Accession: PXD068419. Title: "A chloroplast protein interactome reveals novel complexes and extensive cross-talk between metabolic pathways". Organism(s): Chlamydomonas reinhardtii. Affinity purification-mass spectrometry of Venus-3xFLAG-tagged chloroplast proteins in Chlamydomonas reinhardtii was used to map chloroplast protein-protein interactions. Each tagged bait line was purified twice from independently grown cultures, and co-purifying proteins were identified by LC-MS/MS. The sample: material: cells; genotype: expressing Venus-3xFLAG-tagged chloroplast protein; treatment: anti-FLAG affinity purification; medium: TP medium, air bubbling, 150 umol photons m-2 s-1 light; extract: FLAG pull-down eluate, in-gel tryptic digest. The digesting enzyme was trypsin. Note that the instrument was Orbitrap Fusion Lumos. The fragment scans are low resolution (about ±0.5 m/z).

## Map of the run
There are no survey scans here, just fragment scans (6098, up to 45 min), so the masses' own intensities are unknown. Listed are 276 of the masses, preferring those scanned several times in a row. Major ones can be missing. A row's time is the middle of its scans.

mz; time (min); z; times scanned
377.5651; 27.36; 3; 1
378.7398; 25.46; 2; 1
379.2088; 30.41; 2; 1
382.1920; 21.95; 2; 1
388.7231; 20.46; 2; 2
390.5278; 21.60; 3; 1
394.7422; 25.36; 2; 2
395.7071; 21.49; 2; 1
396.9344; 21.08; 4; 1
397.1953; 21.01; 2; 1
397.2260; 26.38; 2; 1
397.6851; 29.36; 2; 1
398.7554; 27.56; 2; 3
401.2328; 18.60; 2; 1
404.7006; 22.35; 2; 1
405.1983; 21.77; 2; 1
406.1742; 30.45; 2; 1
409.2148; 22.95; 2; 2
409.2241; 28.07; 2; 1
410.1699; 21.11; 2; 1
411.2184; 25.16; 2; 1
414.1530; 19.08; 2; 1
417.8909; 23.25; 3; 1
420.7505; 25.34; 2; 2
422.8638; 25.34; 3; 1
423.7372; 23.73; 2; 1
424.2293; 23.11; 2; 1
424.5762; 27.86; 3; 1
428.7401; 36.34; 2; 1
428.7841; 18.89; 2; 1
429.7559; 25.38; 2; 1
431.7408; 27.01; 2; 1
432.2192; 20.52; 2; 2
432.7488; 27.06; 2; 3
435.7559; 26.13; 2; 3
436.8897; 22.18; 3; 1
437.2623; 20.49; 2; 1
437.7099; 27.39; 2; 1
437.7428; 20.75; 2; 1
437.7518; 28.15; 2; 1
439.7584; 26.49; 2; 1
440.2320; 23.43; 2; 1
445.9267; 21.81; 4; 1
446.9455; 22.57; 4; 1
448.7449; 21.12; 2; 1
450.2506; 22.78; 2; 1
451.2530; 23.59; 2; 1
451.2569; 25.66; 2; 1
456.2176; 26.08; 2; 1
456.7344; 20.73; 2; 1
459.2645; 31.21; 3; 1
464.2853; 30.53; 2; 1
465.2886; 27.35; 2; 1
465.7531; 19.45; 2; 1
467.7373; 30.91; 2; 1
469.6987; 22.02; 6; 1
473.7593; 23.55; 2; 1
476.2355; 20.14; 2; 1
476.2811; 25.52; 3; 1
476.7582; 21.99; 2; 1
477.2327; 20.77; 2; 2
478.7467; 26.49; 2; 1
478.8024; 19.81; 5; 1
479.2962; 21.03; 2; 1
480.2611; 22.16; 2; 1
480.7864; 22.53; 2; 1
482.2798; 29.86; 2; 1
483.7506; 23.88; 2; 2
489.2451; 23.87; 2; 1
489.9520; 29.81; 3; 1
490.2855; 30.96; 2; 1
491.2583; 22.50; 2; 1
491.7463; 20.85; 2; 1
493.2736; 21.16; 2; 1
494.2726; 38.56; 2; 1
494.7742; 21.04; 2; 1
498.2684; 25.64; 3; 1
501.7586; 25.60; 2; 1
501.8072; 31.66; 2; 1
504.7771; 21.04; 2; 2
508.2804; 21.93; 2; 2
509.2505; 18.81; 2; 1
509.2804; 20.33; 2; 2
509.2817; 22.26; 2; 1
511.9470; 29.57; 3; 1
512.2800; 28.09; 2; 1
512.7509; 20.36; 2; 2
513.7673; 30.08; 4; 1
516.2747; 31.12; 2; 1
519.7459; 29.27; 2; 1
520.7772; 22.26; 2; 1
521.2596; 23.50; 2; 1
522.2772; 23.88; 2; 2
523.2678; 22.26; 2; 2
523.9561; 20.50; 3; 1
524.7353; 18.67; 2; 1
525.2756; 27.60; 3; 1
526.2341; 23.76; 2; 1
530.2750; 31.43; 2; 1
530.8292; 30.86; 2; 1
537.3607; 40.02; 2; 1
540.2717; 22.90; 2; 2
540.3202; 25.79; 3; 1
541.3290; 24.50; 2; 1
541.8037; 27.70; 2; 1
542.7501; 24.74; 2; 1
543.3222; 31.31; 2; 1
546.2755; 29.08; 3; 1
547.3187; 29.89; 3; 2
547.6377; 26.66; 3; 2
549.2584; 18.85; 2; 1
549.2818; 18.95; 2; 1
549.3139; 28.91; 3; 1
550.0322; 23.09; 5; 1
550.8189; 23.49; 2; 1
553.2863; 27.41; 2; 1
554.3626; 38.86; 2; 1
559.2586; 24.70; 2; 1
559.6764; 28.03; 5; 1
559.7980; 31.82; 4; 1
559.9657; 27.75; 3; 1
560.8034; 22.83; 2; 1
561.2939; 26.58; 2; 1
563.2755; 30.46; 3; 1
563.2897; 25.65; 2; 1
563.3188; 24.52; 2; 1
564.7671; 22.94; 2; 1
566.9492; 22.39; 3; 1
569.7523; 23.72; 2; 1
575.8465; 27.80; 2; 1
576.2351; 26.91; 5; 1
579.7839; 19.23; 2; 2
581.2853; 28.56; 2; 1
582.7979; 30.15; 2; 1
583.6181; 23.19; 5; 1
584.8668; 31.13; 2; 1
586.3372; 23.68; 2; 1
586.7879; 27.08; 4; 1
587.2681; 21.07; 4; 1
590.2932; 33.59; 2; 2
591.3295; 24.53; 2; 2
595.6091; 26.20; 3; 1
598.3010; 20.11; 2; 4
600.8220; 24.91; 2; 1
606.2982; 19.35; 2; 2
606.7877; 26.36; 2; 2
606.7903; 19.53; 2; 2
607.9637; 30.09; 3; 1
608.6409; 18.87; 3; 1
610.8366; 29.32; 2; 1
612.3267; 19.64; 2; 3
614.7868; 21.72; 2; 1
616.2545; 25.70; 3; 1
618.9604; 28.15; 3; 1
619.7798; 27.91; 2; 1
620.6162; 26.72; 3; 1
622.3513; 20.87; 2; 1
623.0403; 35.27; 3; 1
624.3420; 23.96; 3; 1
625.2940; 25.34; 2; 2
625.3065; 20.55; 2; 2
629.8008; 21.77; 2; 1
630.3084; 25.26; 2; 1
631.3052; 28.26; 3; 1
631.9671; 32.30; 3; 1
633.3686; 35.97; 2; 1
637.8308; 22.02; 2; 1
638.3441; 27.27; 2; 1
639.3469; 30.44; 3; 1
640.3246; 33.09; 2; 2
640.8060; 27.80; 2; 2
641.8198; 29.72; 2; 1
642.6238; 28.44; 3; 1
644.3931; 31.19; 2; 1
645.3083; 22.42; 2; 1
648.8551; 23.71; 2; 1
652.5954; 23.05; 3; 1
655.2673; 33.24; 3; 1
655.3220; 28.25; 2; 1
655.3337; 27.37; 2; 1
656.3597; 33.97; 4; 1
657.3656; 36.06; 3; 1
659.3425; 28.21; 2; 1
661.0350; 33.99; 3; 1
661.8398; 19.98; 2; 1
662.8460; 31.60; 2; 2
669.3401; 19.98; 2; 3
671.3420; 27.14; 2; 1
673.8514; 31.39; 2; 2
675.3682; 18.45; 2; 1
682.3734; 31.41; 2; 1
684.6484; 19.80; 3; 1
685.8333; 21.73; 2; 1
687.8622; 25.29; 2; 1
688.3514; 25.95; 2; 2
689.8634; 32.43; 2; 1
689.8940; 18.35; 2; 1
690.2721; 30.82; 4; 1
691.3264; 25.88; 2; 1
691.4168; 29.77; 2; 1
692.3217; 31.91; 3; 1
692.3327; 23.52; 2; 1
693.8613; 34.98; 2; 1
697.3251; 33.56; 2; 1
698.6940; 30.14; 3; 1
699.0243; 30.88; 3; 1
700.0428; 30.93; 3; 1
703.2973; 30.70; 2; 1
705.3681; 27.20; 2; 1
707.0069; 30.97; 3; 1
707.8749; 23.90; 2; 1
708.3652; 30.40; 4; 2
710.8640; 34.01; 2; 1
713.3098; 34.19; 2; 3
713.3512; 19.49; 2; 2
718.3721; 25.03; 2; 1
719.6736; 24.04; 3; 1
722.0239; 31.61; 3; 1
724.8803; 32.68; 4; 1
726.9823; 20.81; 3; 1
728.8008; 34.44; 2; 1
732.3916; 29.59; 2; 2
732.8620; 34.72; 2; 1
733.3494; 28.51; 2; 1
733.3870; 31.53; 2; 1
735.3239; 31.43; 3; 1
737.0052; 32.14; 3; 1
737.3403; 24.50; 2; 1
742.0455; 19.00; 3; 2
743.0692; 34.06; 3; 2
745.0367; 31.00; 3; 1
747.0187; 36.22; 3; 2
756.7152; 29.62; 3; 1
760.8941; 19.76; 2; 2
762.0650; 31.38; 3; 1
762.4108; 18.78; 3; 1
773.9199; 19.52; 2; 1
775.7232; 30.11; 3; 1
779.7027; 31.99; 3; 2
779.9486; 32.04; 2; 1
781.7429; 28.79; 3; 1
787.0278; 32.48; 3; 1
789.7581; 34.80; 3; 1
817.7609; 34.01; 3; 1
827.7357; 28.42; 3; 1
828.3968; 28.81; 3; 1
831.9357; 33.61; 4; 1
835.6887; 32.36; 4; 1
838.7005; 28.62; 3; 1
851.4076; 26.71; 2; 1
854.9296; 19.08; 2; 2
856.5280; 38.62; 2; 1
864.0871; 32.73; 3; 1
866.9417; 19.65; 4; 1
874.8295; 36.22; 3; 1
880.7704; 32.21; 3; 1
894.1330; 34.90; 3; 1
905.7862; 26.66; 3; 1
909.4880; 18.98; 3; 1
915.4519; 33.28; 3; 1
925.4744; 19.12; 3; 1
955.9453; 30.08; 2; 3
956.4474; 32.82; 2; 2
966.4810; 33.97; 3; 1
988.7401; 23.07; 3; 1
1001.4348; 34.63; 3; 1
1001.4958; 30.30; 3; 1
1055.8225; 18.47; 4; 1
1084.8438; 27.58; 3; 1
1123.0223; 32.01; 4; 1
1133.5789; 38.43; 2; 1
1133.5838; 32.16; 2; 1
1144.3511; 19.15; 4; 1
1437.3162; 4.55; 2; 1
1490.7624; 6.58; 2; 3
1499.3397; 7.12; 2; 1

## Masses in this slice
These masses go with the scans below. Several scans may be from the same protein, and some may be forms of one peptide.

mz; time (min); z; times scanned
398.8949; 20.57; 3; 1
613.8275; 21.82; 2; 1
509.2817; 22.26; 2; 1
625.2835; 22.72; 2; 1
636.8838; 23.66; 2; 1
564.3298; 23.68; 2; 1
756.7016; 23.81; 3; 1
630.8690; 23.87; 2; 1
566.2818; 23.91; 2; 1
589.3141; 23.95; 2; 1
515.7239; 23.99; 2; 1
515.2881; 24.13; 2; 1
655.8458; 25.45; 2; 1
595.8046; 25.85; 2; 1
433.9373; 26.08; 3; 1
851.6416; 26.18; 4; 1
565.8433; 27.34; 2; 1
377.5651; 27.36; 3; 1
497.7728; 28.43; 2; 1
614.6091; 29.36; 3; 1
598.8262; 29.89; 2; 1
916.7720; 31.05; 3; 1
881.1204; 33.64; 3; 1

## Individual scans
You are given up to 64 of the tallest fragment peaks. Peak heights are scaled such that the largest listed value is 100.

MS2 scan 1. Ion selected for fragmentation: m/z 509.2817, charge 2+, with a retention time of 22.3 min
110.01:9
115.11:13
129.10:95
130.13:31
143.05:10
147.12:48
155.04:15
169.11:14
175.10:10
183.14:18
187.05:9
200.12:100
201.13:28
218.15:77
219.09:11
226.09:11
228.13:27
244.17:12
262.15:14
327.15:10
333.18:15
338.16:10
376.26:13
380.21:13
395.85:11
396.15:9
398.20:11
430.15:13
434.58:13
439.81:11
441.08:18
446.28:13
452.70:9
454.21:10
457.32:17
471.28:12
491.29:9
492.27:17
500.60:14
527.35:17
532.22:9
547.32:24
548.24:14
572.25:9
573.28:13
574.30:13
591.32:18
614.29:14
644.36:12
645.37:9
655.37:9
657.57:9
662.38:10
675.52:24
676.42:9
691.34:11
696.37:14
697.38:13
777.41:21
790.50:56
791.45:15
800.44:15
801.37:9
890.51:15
Annotated peaks: y1 (147.12), y2 (218.15), y3 (333.18), y4 (446.28), y5 (547.32), y6 (675.52), y6++ (338.16), y7 (790.50), y7++ (395.85), b2 (228.13), b4 (471.28), b5 (572.25), b7 (800.44), y1-H2O (129.10), b4-NH3 (454.21), a2 (200.12), y6 isotope (676.42), y7 isotope (791.45), b7 isotope (801.37)
ID: NLDKTIDAK
Estimated confidence: 0.99
Lower-ranked matches: nothing close

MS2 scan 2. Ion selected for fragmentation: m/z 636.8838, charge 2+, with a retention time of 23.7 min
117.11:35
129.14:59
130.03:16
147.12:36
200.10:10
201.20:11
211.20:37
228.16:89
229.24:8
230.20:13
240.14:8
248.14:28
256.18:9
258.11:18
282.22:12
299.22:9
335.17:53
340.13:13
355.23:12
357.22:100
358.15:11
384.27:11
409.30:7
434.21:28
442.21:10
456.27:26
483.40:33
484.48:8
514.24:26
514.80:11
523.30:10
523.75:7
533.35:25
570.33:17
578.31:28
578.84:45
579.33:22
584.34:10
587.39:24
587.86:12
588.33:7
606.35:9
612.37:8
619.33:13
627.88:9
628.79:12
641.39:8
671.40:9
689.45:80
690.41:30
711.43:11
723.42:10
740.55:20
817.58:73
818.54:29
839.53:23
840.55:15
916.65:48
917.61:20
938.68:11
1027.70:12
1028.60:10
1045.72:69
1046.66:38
Annotated peaks: y1 (147.12), y2 (248.14), y3 (335.17), y4 (434.21), y5 (533.35), y7 (689.45), y8 (817.58), y8++ (409.30), y9 (916.65), y10 (1045.72), y10++ (523.30), y11++ (587.39), b2 (228.16), b3 (357.22), b4 (456.27), b5 (584.34), b6 (641.39), b7 (740.55), b8 (839.53), b9 (938.68), y1-H2O (129.14), y2-H2O (230.20), y7-H2O (671.40), b2-NH3 (211.20), b3-NH3 (340.13), b7-NH3 (723.42), a2 (200.10), precursor-H2O++ (627.88), b3 isotope (358.15), y7 isotope (690.41), y8 isotope (818.54), b8 isotope (840.55), y9 isotope (917.61), y10 isotope (1046.66)
ID: VQEVKGVVVSTK
Estimated confidence: 0.99
Lower-ranked matches: nothing close

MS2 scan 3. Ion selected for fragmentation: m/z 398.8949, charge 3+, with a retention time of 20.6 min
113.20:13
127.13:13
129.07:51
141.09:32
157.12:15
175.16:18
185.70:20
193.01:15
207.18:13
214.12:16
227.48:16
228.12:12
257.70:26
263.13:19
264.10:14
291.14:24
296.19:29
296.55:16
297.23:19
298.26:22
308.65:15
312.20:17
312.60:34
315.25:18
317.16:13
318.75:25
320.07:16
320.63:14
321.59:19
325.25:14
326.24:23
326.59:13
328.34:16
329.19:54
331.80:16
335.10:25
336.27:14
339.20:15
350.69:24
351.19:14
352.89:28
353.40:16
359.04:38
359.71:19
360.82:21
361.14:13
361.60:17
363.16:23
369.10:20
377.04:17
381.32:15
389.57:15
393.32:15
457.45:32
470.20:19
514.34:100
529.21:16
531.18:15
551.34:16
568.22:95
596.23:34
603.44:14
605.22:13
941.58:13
Annotated peaks: y1 (175.16), y3 (329.19), y4 (457.45), y5 (514.34), y5++ (257.70), y9 (941.58), b3 (325.25), b5 (568.22), y1-H2O (157.12), y3-NH3 (312.20), a1 (129.07)
ID: RPAQDLGKGPR
Estimated confidence: 0.99
Lower-ranked matches: nothing close

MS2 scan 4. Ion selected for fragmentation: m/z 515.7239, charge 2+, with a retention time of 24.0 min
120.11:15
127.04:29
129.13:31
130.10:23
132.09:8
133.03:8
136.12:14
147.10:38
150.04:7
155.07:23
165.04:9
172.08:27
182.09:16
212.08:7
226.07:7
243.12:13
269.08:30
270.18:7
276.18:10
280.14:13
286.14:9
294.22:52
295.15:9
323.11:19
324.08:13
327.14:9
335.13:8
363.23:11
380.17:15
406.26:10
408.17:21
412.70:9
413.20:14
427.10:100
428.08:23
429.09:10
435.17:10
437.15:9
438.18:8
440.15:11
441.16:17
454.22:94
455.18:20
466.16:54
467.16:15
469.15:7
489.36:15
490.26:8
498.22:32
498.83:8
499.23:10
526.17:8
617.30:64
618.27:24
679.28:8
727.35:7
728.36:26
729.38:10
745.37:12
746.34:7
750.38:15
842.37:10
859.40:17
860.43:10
Annotated peaks: y1 (147.10), y2 (294.22), y3 (454.22), y4 (617.30), y5 (745.37), y6 (859.40), b2 (172.08), b3 (286.14), y1-H2O (129.13), y2-H2O (276.18), y3-NH3 (437.15), y5-H2O (727.35), y5-NH3 (728.36), y6-NH3 (842.37), b2-NH3 (155.07), b3-NH3 (269.08), Imm-F (120.11), Imm-Y (136.12), y3 isotope (455.18), y4 isotope (618.27), y5-NH3 isotope (729.38), y5 isotope (746.34), y6 isotope (860.43)
ID: GNNQYC(+57.02)FK
Estimated confidence: 0.99
Lower-ranked matches: nothing close

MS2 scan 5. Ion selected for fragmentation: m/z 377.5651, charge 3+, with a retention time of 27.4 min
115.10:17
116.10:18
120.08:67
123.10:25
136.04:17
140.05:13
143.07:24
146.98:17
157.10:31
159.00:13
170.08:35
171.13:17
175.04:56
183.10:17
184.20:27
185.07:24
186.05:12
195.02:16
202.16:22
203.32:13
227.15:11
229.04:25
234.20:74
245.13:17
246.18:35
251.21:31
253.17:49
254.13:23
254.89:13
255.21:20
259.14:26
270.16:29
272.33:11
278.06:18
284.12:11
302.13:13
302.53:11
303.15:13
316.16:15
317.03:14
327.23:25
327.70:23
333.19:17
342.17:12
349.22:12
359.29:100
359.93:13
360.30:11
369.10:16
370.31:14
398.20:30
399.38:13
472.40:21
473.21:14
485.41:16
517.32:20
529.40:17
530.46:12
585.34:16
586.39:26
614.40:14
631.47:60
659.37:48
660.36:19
Annotated peaks: y1 (175.04), y2 (246.18), y3 (359.29), y4 (472.40), y5 (529.40), y6 (586.39), b2 (270.16), b3 (398.20), b6 (659.37), y1-H2O (157.10), b2-NH3 (253.17), Imm-F (120.08), b6 isotope (660.36)
ID: LRQFGGILAR
Estimated confidence: 0.99
Lower-ranked matches: nothing close

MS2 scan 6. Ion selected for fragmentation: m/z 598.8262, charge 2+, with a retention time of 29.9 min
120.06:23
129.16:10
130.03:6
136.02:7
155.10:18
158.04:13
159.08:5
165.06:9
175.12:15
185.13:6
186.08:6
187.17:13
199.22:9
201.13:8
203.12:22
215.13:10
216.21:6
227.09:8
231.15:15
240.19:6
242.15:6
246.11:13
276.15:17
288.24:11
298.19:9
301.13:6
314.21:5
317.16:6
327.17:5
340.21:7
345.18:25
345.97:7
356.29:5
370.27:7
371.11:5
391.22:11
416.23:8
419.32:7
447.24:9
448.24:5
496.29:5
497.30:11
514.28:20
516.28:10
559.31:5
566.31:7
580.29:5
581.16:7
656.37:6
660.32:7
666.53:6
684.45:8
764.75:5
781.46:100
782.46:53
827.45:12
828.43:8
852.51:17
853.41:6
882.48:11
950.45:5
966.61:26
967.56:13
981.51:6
Annotated peaks: y1 (175.12), y2 (288.24), y4 (514.28), y5++ (314.21), y6 (684.45), y7 (781.46), y7++ (391.22), y8 (852.51), y9 (966.61), b2 (231.15), b3 (345.18), b4 (416.23), y1-NH3 (158.04), y4-NH3 (497.30), b3-H2O (327.17), a2 (203.12), a3 (317.16), y7 isotope (782.46), y8 isotope (853.41), y9 isotope (967.56)
ID: VMNAPGLPELR
Estimated confidence: 0.99
Lower-ranked matches: nothing close

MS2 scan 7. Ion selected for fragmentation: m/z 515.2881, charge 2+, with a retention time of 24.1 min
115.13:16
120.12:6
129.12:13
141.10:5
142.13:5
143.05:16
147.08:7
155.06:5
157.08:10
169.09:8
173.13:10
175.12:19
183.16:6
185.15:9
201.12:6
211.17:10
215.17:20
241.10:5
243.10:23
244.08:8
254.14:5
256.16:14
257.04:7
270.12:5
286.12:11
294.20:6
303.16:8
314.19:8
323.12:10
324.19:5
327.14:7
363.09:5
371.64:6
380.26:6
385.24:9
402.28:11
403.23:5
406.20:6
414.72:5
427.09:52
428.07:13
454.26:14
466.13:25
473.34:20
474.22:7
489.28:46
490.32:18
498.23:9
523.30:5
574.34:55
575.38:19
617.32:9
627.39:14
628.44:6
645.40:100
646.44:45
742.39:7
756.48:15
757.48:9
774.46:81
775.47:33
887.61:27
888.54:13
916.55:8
Annotated peaks: y1 (175.12), y2 (303.16), y3 (402.28), y4 (473.34), y5 (574.34), y6 (645.40), y6++ (323.12), y7 (774.46), y8 (887.61), b2 (143.05), b3 (256.16), b4 (385.24), y1-H2O (157.08), y2-NH3 (286.12), y6-H2O (627.39), a2 (115.13), y4 isotope (474.22), y5 isotope (575.38), y6 isotope (646.44), y7 isotope (775.47), y8 isotope (888.54)
ID: AALEATAVQR
Estimated confidence: 0.99
Lower-ranked matches: nothing close

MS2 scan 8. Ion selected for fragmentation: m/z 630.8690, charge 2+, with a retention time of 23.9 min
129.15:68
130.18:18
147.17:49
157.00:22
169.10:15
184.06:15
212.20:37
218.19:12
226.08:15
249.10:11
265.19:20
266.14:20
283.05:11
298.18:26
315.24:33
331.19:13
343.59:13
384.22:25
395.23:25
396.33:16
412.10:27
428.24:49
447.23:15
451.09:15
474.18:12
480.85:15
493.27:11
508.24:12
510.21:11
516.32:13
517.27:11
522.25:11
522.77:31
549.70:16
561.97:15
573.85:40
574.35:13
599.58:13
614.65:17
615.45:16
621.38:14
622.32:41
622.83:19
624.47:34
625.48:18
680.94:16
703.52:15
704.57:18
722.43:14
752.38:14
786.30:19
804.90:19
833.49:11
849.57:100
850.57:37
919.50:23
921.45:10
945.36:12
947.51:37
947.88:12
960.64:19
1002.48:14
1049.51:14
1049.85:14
Annotated peaks: y1 (147.17), y2 (218.19), y3 (331.19), y4 (428.24), y6 (624.47), y8 (849.57), y11++ (573.85), b2 (212.20), b3 (283.05), b4 (412.10), b8 (833.49), y1-H2O (129.15), y9-H2O (960.64), b3-H2O (265.19), b4-NH3 (395.23), a2 (184.06), a4 (384.22), precursor-H2O++ (622.32), y6 isotope (625.48), y8 isotope (850.57)
ID: NPAEPKPVPLAK
Estimated confidence: 0.99
Lower-ranked matches: nothing close

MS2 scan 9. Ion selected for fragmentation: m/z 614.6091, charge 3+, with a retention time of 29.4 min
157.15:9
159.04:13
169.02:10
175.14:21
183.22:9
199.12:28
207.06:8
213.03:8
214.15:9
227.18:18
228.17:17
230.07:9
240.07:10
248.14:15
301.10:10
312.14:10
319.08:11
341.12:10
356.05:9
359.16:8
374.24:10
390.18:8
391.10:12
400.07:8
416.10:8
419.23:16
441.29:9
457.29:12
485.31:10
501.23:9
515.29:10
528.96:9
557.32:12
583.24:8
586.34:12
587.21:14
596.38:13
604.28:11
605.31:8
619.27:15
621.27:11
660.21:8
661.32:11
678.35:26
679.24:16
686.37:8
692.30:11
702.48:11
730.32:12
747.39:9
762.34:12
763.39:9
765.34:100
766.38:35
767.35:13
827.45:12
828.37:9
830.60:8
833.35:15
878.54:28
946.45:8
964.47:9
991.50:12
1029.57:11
Annotated peaks: y1 (175.14), y14++ (686.37), b6 (557.32), b13++ (621.27), y2-H2O (214.15), b2-H2O (169.02), b3-H2O (240.07), a2 (159.04), a3 (230.07)
ID: DAADPSGC(+57.02)PPSDAATPVGR at M+1
Estimated confidence: 0.60
Lower-ranked matches: VSGAGSAHGGGGGGGGGGGGGGGGSR at M+1, probability 0.05; none of these, probability 0.35
More than one peptide fits the precursor and some of the fragments.

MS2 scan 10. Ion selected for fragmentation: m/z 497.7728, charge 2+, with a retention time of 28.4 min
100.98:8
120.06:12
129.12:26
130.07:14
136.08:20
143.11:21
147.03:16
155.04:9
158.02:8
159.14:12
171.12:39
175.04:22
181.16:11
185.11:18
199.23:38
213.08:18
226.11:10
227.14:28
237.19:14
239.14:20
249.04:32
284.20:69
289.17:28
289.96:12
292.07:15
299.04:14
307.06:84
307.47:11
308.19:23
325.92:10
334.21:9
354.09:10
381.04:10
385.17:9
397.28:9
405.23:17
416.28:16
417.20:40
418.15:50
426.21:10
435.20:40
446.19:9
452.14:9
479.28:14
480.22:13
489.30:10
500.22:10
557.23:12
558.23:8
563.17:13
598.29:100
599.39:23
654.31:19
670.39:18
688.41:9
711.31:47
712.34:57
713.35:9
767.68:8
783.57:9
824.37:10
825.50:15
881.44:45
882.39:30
Annotated peaks: y1 (147.03), y2 (307.06), y3 (435.20), y4 (598.29), y5 (711.31), y6 (824.37), y7 (881.44), b2 (171.12), b3 (284.20), b4 (397.28), b6 (688.41), y1-H2O (129.12), y2-H2O (289.17), y3-H2O (417.20), y3-NH3 (418.15), b6-H2O (670.39), a2 (143.11), Imm-Y (136.08), y4 isotope (599.39), y7 isotope (882.39)
ID: LGLLYQC(+57.02)K
Estimated confidence: 0.99
Lower-ranked matches: nothing close

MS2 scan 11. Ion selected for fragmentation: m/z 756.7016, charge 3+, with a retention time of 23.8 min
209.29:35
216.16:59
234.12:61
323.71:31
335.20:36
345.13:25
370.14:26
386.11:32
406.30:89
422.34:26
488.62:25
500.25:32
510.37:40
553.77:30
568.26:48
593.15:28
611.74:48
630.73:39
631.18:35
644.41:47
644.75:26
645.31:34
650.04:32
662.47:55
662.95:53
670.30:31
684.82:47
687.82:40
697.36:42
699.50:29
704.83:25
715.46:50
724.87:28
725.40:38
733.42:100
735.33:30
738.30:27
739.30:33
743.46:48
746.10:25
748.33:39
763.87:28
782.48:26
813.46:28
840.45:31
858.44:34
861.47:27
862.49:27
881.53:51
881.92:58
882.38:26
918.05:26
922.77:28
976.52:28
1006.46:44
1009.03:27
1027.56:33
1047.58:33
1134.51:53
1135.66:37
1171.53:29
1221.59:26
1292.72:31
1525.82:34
Annotated peaks: y2 (234.12), y3 (335.20), y4 (406.30), y6 (662.47), y7 (733.42), y8 (861.47), y9 (976.52), y10 (1047.58), y14 (1525.82), y16++ (881.53), b2 (216.16), b6 (644.41), b7 (743.46), b8 (858.44), b11 (1221.59), b12 (1292.72), b7-H2O (725.40), b8-H2O (840.45), b19-H2O++ (1009.03), y12+++ or y8-H2O++ (422.34), y11++ or b10++ (568.26), b11++ or y17+++ (611.74), b10 or y11 (1134.51)
ID: SKGYAHVDFESADQAQKATSK
Estimated confidence: 0.99
Lower-ranked matches: nothing close

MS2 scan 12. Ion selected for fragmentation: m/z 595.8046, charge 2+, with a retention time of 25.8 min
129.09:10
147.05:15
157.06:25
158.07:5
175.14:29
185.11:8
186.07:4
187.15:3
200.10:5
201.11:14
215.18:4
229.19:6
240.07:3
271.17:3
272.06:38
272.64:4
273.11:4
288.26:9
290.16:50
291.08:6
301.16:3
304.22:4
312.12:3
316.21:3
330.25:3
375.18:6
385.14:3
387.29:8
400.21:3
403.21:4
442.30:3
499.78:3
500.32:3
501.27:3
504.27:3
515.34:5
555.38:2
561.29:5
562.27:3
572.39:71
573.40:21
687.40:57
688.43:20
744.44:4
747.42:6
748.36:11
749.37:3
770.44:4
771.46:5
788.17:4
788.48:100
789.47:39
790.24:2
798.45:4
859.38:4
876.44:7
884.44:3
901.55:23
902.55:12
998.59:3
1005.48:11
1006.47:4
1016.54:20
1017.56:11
Annotated peaks: y2 (288.26), y3 (387.29), y4 (515.34), y5 (572.39), y6 (687.40), y7 (788.48), y8 (901.55), b3 (290.16), b4 (403.21), b5 (504.27), y2-NH3 (271.17), y5-NH3 (555.38), y7-H2O (770.44), y7-NH3 (771.46), y8-NH3 (884.44), b2-H2O (157.06), b3-H2O (272.06), b4-H2O (385.14), a2 (147.05), a4 (375.18), b2 or y1 (175.14), y9 or b10 (1016.54), y5 isotope (573.40), y6 isotope (688.43), y7 isotope (789.47), y8 isotope (902.55)
ID: SSDLTDGQVIR
Estimated confidence: 0.99
Lower-ranked matches: nothing close

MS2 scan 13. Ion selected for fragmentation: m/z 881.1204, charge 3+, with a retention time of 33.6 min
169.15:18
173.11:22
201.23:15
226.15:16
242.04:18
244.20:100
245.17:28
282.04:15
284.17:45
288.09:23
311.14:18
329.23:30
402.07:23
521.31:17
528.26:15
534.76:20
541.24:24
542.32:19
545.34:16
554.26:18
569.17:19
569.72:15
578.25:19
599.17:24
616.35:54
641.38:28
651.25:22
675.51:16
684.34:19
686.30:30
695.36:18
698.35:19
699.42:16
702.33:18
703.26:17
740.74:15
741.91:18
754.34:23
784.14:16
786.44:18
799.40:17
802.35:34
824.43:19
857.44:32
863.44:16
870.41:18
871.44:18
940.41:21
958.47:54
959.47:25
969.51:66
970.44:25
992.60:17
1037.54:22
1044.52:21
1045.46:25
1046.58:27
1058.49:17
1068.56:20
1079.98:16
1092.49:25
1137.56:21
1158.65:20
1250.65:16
Annotated peaks: y2 (244.20), y5 (528.26), y6 (675.51), y9 (958.47), y10 (1045.46), y11 (1158.65), b4 (329.23), b6 (541.24), b9 (799.40), b10 (870.41), b11 (969.51), b12 (1068.56), b13++ (578.25), y2-H2O (226.15), b4-H2O (311.14), b13-H2O (1137.56), b14-H2O (1250.65), y9 isotope (959.47), b11 isotope (970.44)
ID: IGASPDGSNAVVSLQSLSPADFNAVPK
Estimated confidence: 0.99
Lower-ranked matches: nothing close

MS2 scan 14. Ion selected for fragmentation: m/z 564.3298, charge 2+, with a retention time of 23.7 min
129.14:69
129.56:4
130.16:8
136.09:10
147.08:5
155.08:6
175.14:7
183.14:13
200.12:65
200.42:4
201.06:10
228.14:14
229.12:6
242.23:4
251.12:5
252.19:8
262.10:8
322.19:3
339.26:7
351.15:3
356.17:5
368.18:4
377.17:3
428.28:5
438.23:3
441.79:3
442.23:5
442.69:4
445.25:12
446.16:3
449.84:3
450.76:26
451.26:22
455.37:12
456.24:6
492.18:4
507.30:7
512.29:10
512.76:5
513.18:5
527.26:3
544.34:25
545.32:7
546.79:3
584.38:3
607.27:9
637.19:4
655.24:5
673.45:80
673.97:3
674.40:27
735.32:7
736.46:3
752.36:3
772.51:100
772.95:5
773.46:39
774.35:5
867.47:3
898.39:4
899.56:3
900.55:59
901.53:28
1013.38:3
Annotated peaks: y1 (175.14), y4 (445.25), y5 (544.34), y6 (673.45), y7 (772.51), y8 (900.55), y8++ (450.76), y9++ (507.30), b2 (228.14), b4 (455.37), b5 (584.38), y4-NH3 (428.28), y5-NH3 (527.26), b3-NH3 (339.26), b4-NH3 (438.23), a2 (200.12), y4 isotope (446.16), y5 isotope (545.32), y8 isotope (901.53)
ID: NIKVEVAQAR
Estimated confidence: 0.99
Lower-ranked matches: nothing close

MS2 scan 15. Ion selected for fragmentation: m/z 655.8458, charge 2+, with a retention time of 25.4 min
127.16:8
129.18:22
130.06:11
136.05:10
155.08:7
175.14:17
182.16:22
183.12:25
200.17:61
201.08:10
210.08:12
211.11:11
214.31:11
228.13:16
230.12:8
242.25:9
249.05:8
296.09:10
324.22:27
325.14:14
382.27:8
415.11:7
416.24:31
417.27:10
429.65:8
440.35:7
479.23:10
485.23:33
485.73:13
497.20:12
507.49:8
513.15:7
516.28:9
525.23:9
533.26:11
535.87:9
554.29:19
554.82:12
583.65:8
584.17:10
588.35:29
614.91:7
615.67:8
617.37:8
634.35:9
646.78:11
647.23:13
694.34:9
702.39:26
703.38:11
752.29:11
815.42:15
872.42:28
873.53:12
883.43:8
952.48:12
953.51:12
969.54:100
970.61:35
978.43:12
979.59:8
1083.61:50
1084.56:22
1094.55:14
Annotated peaks: y1 (175.14), y3 (416.24), y5 (588.35), y6 (702.39), y7 (815.42), y8 (872.42), y9 (969.54), y9++ (485.23), y10 (1083.61), b2 (228.13), y4-H2O (513.15), y9-NH3 (952.48), b2-H2O (210.08), b3-H2O (324.22), b5-NH3 (479.23), a2 (200.17), precursor-H2O++ (646.78), y3 isotope (417.27), y6 isotope (703.38), y8 isotope (873.53), y9 isotope (970.61), y10 isotope (1084.56)
ID: QVNPGLNGDQIR
Estimated confidence: 0.99
Lower-ranked matches: nothing close

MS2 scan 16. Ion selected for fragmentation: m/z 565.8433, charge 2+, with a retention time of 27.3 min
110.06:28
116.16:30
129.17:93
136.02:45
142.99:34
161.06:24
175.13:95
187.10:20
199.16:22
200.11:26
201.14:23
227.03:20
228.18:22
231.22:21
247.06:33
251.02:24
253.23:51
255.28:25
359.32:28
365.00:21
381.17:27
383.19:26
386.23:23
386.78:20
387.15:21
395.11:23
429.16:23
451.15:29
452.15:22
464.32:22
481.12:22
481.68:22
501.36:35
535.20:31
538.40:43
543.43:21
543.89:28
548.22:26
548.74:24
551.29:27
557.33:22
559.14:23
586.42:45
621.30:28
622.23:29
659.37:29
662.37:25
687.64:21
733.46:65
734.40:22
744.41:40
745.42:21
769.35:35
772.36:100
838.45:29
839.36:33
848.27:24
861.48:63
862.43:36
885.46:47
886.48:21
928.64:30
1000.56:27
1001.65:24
The same neutral mass as scan 5, in a different charge state and at about the same time. Recurring here: scan 5's b6, y1, y3 and y6.
Annotated peaks: y1 (175.13), y3 (359.32), y6 (586.42), y7 (733.46), y8 (861.48), b6 (659.37), b7 (772.36), b8 (885.46), y2-H2O (228.18), y9-NH3 (1000.56), b2-NH3 (253.23), b3-NH3 (381.17), y7 isotope (734.40), y8 isotope (862.43), b8 isotope (886.48)
ID: LRQFGGILAR
Estimated confidence: 0.99
Lower-ranked matches: nothing close

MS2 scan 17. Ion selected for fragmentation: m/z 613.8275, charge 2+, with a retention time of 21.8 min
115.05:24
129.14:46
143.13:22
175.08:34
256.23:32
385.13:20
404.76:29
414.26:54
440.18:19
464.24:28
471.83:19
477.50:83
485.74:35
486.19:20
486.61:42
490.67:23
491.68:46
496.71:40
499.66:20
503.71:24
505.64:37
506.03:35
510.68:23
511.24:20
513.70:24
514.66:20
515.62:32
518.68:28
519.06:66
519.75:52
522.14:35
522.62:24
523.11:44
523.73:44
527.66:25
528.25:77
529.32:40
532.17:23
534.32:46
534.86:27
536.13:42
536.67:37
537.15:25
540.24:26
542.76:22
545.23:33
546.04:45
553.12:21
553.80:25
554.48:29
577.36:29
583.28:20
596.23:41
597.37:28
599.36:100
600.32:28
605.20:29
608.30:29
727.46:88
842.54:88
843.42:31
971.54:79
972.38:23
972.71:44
Annotated peaks: y1 (175.08), y4 (414.26), y5 (528.25), y6 (599.36), y7 (727.46), y8 (842.54), y9 (971.54), y9++ (486.19), y10++ (542.76), b2 (143.13), b3 (256.23), b4 (385.13), y5-NH3 (511.24), a2 (115.05), y6 isotope (600.32), y8 isotope (843.42), y9 isotope (972.38)
ID: AAIEDKANPAAR
Estimated confidence: 0.99
Lower-ranked matches: nothing close

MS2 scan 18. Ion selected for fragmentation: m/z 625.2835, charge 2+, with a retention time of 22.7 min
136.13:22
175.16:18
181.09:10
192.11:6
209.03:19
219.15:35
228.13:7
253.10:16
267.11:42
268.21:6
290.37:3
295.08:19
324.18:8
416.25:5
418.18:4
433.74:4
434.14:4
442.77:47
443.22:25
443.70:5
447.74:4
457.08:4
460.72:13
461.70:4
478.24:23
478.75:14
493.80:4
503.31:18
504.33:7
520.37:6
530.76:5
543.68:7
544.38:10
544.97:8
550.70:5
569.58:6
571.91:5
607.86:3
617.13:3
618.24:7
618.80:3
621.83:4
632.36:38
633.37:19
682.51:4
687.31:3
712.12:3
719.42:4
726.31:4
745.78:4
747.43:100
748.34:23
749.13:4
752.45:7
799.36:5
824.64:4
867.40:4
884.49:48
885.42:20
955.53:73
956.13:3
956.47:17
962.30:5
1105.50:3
Annotated peaks: y1 (175.16), y4 (416.25), y6 (632.36), y7 (747.43), y8 (884.49), y8++ (442.77), y9 (955.53), y9++ (478.24), b2 (295.08), b5 (618.24), b9 (962.30), y8-NH3 (867.40), a2 (267.11), b4 or y5 (503.31), y6 isotope (633.37), y7 isotope (748.34), y8 isotope (885.42)
ID: YMAHDESGALR
Estimated confidence: 0.99
Lower-ranked matches: nothing close

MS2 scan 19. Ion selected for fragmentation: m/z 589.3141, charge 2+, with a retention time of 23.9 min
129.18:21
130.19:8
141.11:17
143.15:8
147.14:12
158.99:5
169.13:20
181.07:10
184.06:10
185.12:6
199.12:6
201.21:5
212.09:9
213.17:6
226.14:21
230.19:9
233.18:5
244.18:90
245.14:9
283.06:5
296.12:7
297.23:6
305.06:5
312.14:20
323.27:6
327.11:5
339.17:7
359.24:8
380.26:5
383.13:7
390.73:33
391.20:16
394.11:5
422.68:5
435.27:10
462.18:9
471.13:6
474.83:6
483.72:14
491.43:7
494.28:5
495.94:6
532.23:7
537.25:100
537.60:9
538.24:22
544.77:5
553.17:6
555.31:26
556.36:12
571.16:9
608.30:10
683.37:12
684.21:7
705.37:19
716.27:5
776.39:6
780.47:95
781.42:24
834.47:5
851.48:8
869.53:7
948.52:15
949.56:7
Annotated peaks: y1 (147.14), y2 (244.18), y3 (359.24), y5 (555.31), y7 (683.37), y8 (780.47), y8++ (390.73), y9 (851.48), y10 (948.52), y10++ (474.83), b3 (230.19), b4 (327.11), y2-H2O (226.14), y5-H2O (537.25), y9-NH3 (834.47), b3-H2O (212.09), b5-H2O (380.26), b2 or y1-H2O (129.18), y5 isotope (556.36), y8 isotope (781.42), y10 isotope (949.56)
ID: GATPAPGAPVDPK
Estimated confidence: 0.99
Lower-ranked matches: nothing close

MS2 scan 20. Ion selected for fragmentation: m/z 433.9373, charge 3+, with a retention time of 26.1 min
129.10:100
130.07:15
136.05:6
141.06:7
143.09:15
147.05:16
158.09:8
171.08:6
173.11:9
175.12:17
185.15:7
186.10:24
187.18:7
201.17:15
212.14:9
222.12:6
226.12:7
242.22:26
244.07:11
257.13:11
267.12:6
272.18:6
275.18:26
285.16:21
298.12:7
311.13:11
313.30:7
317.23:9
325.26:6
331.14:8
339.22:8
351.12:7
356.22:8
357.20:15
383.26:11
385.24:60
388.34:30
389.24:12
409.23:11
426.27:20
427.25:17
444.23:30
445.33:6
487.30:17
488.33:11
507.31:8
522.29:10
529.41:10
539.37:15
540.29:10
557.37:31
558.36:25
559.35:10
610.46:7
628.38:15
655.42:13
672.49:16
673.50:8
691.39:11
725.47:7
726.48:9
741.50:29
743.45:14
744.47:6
Annotated peaks: y1 (147.05), y2 (275.18), y3 (388.34), y4 (487.30), y5 (558.36), y6 (672.49), y7 (743.45), b2 (244.07), b3 (357.20), b4 (444.23), b5 (557.37), b6 (628.38), b11+++ (385.24), y1-H2O (129.10), y2-H2O (257.13), y6-NH3 (655.42), y7-NH3 (726.48), b2-H2O (226.12), b3-H2O (339.22), b4-H2O (426.27), b4 isotope (445.33), y5 isotope (559.35), y6 isotope (673.50), y7 isotope (744.47)
ID: KDLSIANAVLKK
Estimated confidence: 0.99
Lower-ranked matches: nothing close

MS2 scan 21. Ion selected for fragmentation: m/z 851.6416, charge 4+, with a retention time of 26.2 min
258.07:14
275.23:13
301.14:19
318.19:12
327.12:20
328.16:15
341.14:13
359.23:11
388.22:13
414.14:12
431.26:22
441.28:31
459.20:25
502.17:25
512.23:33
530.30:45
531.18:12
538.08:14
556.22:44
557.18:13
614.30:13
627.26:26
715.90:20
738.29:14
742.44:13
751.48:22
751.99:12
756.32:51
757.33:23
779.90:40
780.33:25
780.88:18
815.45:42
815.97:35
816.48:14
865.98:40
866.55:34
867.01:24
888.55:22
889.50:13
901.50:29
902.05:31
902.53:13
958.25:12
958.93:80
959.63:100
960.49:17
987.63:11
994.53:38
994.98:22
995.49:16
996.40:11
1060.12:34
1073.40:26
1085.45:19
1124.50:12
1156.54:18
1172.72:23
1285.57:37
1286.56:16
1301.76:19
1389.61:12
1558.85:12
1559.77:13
Annotated peaks: y2 (275.23), y8 (888.55), y9 (987.63), y11 (1172.72), y12 (1301.76), y13++ (715.90), y14++ (751.48), y15 (1558.85), y15++ (779.90), y16++ (815.45), y17++ (865.98), y18++ (901.50), y20++ (994.53), y21++ (1060.12), y22++ (1124.50), y29++ (1389.61), b5 (388.22), b6 (459.20), b7 (530.30), b8 (627.26), b14 (1085.45), b15 (1156.54), b16 (1285.57), y7-H2O (742.44), b6-H2O (441.28), b7-H2O (512.23), y4 or a6 (431.26), y19++ or y30+++ (958.93), b7 isotope (531.18), y8 isotope (889.50), b16 isotope (1286.56), y15 isotope (1559.77)
ID: ASDGGAAPGGDGGDAEMADATAGAEEGQVKEEAGVKK
Estimated confidence: 0.90
Lower-ranked matches: nothing close

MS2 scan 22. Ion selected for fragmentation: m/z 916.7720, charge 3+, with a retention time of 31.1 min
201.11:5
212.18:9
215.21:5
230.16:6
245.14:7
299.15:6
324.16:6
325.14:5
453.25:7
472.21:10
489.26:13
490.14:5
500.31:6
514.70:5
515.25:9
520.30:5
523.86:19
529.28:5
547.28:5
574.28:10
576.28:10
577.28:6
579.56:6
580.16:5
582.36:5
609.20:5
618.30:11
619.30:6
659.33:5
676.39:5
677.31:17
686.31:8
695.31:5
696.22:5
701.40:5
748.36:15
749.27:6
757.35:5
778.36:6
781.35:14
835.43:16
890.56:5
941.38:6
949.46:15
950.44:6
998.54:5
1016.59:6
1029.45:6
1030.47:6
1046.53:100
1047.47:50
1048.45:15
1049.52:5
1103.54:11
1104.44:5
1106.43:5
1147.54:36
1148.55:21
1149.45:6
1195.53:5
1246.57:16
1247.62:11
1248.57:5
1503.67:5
Annotated peaks: y4 (489.26), y4++ (245.14), y5 (576.28), y6 (677.31), y7 (748.36), y8 (835.43), y9 (949.46), y10 (1046.53), y10++ (523.86), y11 (1147.54), y11++ (574.28), y12 (1246.57), b2 (230.16), b5 (547.28), b6 (618.30), b7 (781.35), b8 (941.38), b12++ (695.31), y4-NH3 (472.21), y6-H2O (659.33), y10-NH3 (1029.45), b2-H2O (212.18), b5-H2O (529.28), b12-H2O++ (686.31), y4 isotope (490.14), b6 isotope (619.30), y7 isotope (749.27), y9 isotope (950.44), y10 isotope (1047.47), y11 isotope (1148.55), y12 isotope (1247.62)
ID: TKDTTAYC(+57.02)FSITLVTPNSATSPC(+57.02)GR
Estimated confidence: 0.99
Lower-ranked matches: nothing close

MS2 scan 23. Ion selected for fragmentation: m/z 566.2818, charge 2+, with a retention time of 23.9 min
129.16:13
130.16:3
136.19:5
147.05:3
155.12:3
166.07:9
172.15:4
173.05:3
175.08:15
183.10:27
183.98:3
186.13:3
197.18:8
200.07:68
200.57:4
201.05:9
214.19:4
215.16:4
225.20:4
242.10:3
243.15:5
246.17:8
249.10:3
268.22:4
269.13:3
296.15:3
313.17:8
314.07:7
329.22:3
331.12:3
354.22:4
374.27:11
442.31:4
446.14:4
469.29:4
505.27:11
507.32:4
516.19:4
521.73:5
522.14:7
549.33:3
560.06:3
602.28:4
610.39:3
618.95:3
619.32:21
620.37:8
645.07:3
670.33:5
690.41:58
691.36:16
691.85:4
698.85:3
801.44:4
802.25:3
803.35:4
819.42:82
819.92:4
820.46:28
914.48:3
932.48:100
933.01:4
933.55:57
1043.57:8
Annotated peaks: y1 (175.08), y2 (246.17), y3 (374.27), y4 (505.27), y5 (619.32), y6 (690.41), y7 (819.42), y8 (932.48), b2 (200.07), b3 (313.17), b4 (442.31), y5-NH3 (602.28), y7-H2O (801.44), y8-H2O (914.48), y9-NH3 (1043.57), b2-NH3 (183.10), b3-NH3 (296.15), b6-NH3 (610.39), a2 (172.15), y5 isotope (620.37), y6 isotope (691.36)
ID: AQLEANMQAR
Estimated confidence: 0.99
Lower-ranked matches: nothing close

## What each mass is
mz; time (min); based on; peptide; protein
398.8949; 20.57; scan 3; RPAQDLGKGPR; Homeobox domain-containing protein (A0A2K3DXB3)
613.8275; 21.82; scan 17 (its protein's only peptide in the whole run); AAIEDKANPAAR; Elongation factor 3 (A8ISZ1) (rests on one peptide)
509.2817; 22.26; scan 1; NLDKTIDAK; Polyadenylate-binding protein (A0A2K3E7A5)
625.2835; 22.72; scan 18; YMAHDESGALR; Small ribosomal subunit protein uS17c (A8JGS2)
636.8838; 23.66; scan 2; VQEVKGVVVSTK; Small ribosomal subunit protein uS17c (A8JGS2)
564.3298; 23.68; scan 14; NIKVEVAQAR; RRM domain-containing protein (A0A2K3DNK6)
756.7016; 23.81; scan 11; SKGYAHVDFESADQAQKATSK; RRM domain-containing protein (A0A2K3DNK6)
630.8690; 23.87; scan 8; NPAEPKPVPLAK; 2-oxoglutarate dehydrogenase, mitochondrial (A0A2K3D581)
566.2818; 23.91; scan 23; AQLEANMQAR; Polyadenylate-binding protein (A0A2K3E7A5)
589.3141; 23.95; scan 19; GATPAPGAPVDPK; Homeobox domain-containing protein (A0A2K3DXB3)
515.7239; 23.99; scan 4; GNNQYC(+57.02)FK; Pherophorin-C2 protein (Q3HTK5)
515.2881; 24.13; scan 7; AALEATAVQR; Homeobox domain-containing protein (A0A2K3DXB3)
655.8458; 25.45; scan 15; QVNPGLNGDQIR; Uncharacterized protein (A0A2K3DND3)
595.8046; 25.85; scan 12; SSDLTDGQVIR; FAS1 domain-containing protein (A0A2K3DP33)
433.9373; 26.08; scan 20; KDLSIANAVLKK; FAS1 domain-containing protein (A0A2K3DP33)
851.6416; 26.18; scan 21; ASDGGAAPGGDGGDAEMADATAGAEEGQVKEEAGVKK; Homeobox domain-containing protein (A0A2K3DXB3)
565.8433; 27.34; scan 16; LRQFGGILAR; Uncharacterized protein (A0A2K3DND3)
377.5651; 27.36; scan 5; LRQFGGILAR; Uncharacterized protein (A0A2K3DND3)
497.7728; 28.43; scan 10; LGLLYQC(+57.02)K; Uncharacterized protein (A0A2K3DND3)
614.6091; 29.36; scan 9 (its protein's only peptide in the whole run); DAADPSGC(+57.02)PPSDAATPVGR at M+1 (uncertain); Pherophorin domain-containing protein (A0A2K3D8W9), if the peptide is right (rests on one peptide)
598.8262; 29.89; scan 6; VMNAPGLPELR; Homeobox domain-containing protein (A0A2K3DXB3)
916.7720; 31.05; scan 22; TKDTTAYC(+57.02)FSITLVTPNSATSPC(+57.02)GR; Pherophorin-C2 protein (Q3HTK5)
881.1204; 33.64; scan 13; IGASPDGSNAVVSLQSLSPADFNAVPK; Uncharacterized protein (A0A2K3DND3)

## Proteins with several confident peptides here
- Scans 1 and 23: 2 peptides of Polyadenylate-binding protein (CHLRE_01g039300v5, A0A2K3E7A5). These scans cover residues 120-128 and 389-398 of its 657 residues.
- Scans 2 and 18: 2 peptides of Small ribosomal subunit protein uS17c (CHLRE_02g118950v5, A8JGS2). These scans cover residues 27-38 and 66-76 of its 105 residues.
- Scans 3, 6, 7, 19 and 21: 5 peptides of Homeobox domain-containing protein (CHLRE_03g174500v5, A0A2K3DXB3). These scans cover residues 786-796, 929-965, 1185-1197, 1363-1372 and 1437-1447 of its 1816 residues.
- Scans 4 and 22: 2 peptides of Pherophorin-C2 protein (Q3HTK5). These scans cover residues 51-58 and 724-748 of its 853 residues.
- Scans 5, 10, 13, 15 and 16: 4 peptides of Uncharacterized protein (CHLRE_06g270750v5, A0A2K3DND3). These scans cover residues 27-48, 370-377 and 392-418 of its 887 residues.
- Scans 11 and 14: 2 peptides of RRM domain-containing protein (CHLRE_06g275100v5, A0A2K3DNK6). These scans cover residues 287-307 and 316-325 of its 519 residues.
- Scans 12 and 20: 2 peptides of FAS1 domain-containing protein (CHLRE_06g278170v5, A0A2K3DP33). These scans cover residues 64-75 and 675-685 of its 1299 residues.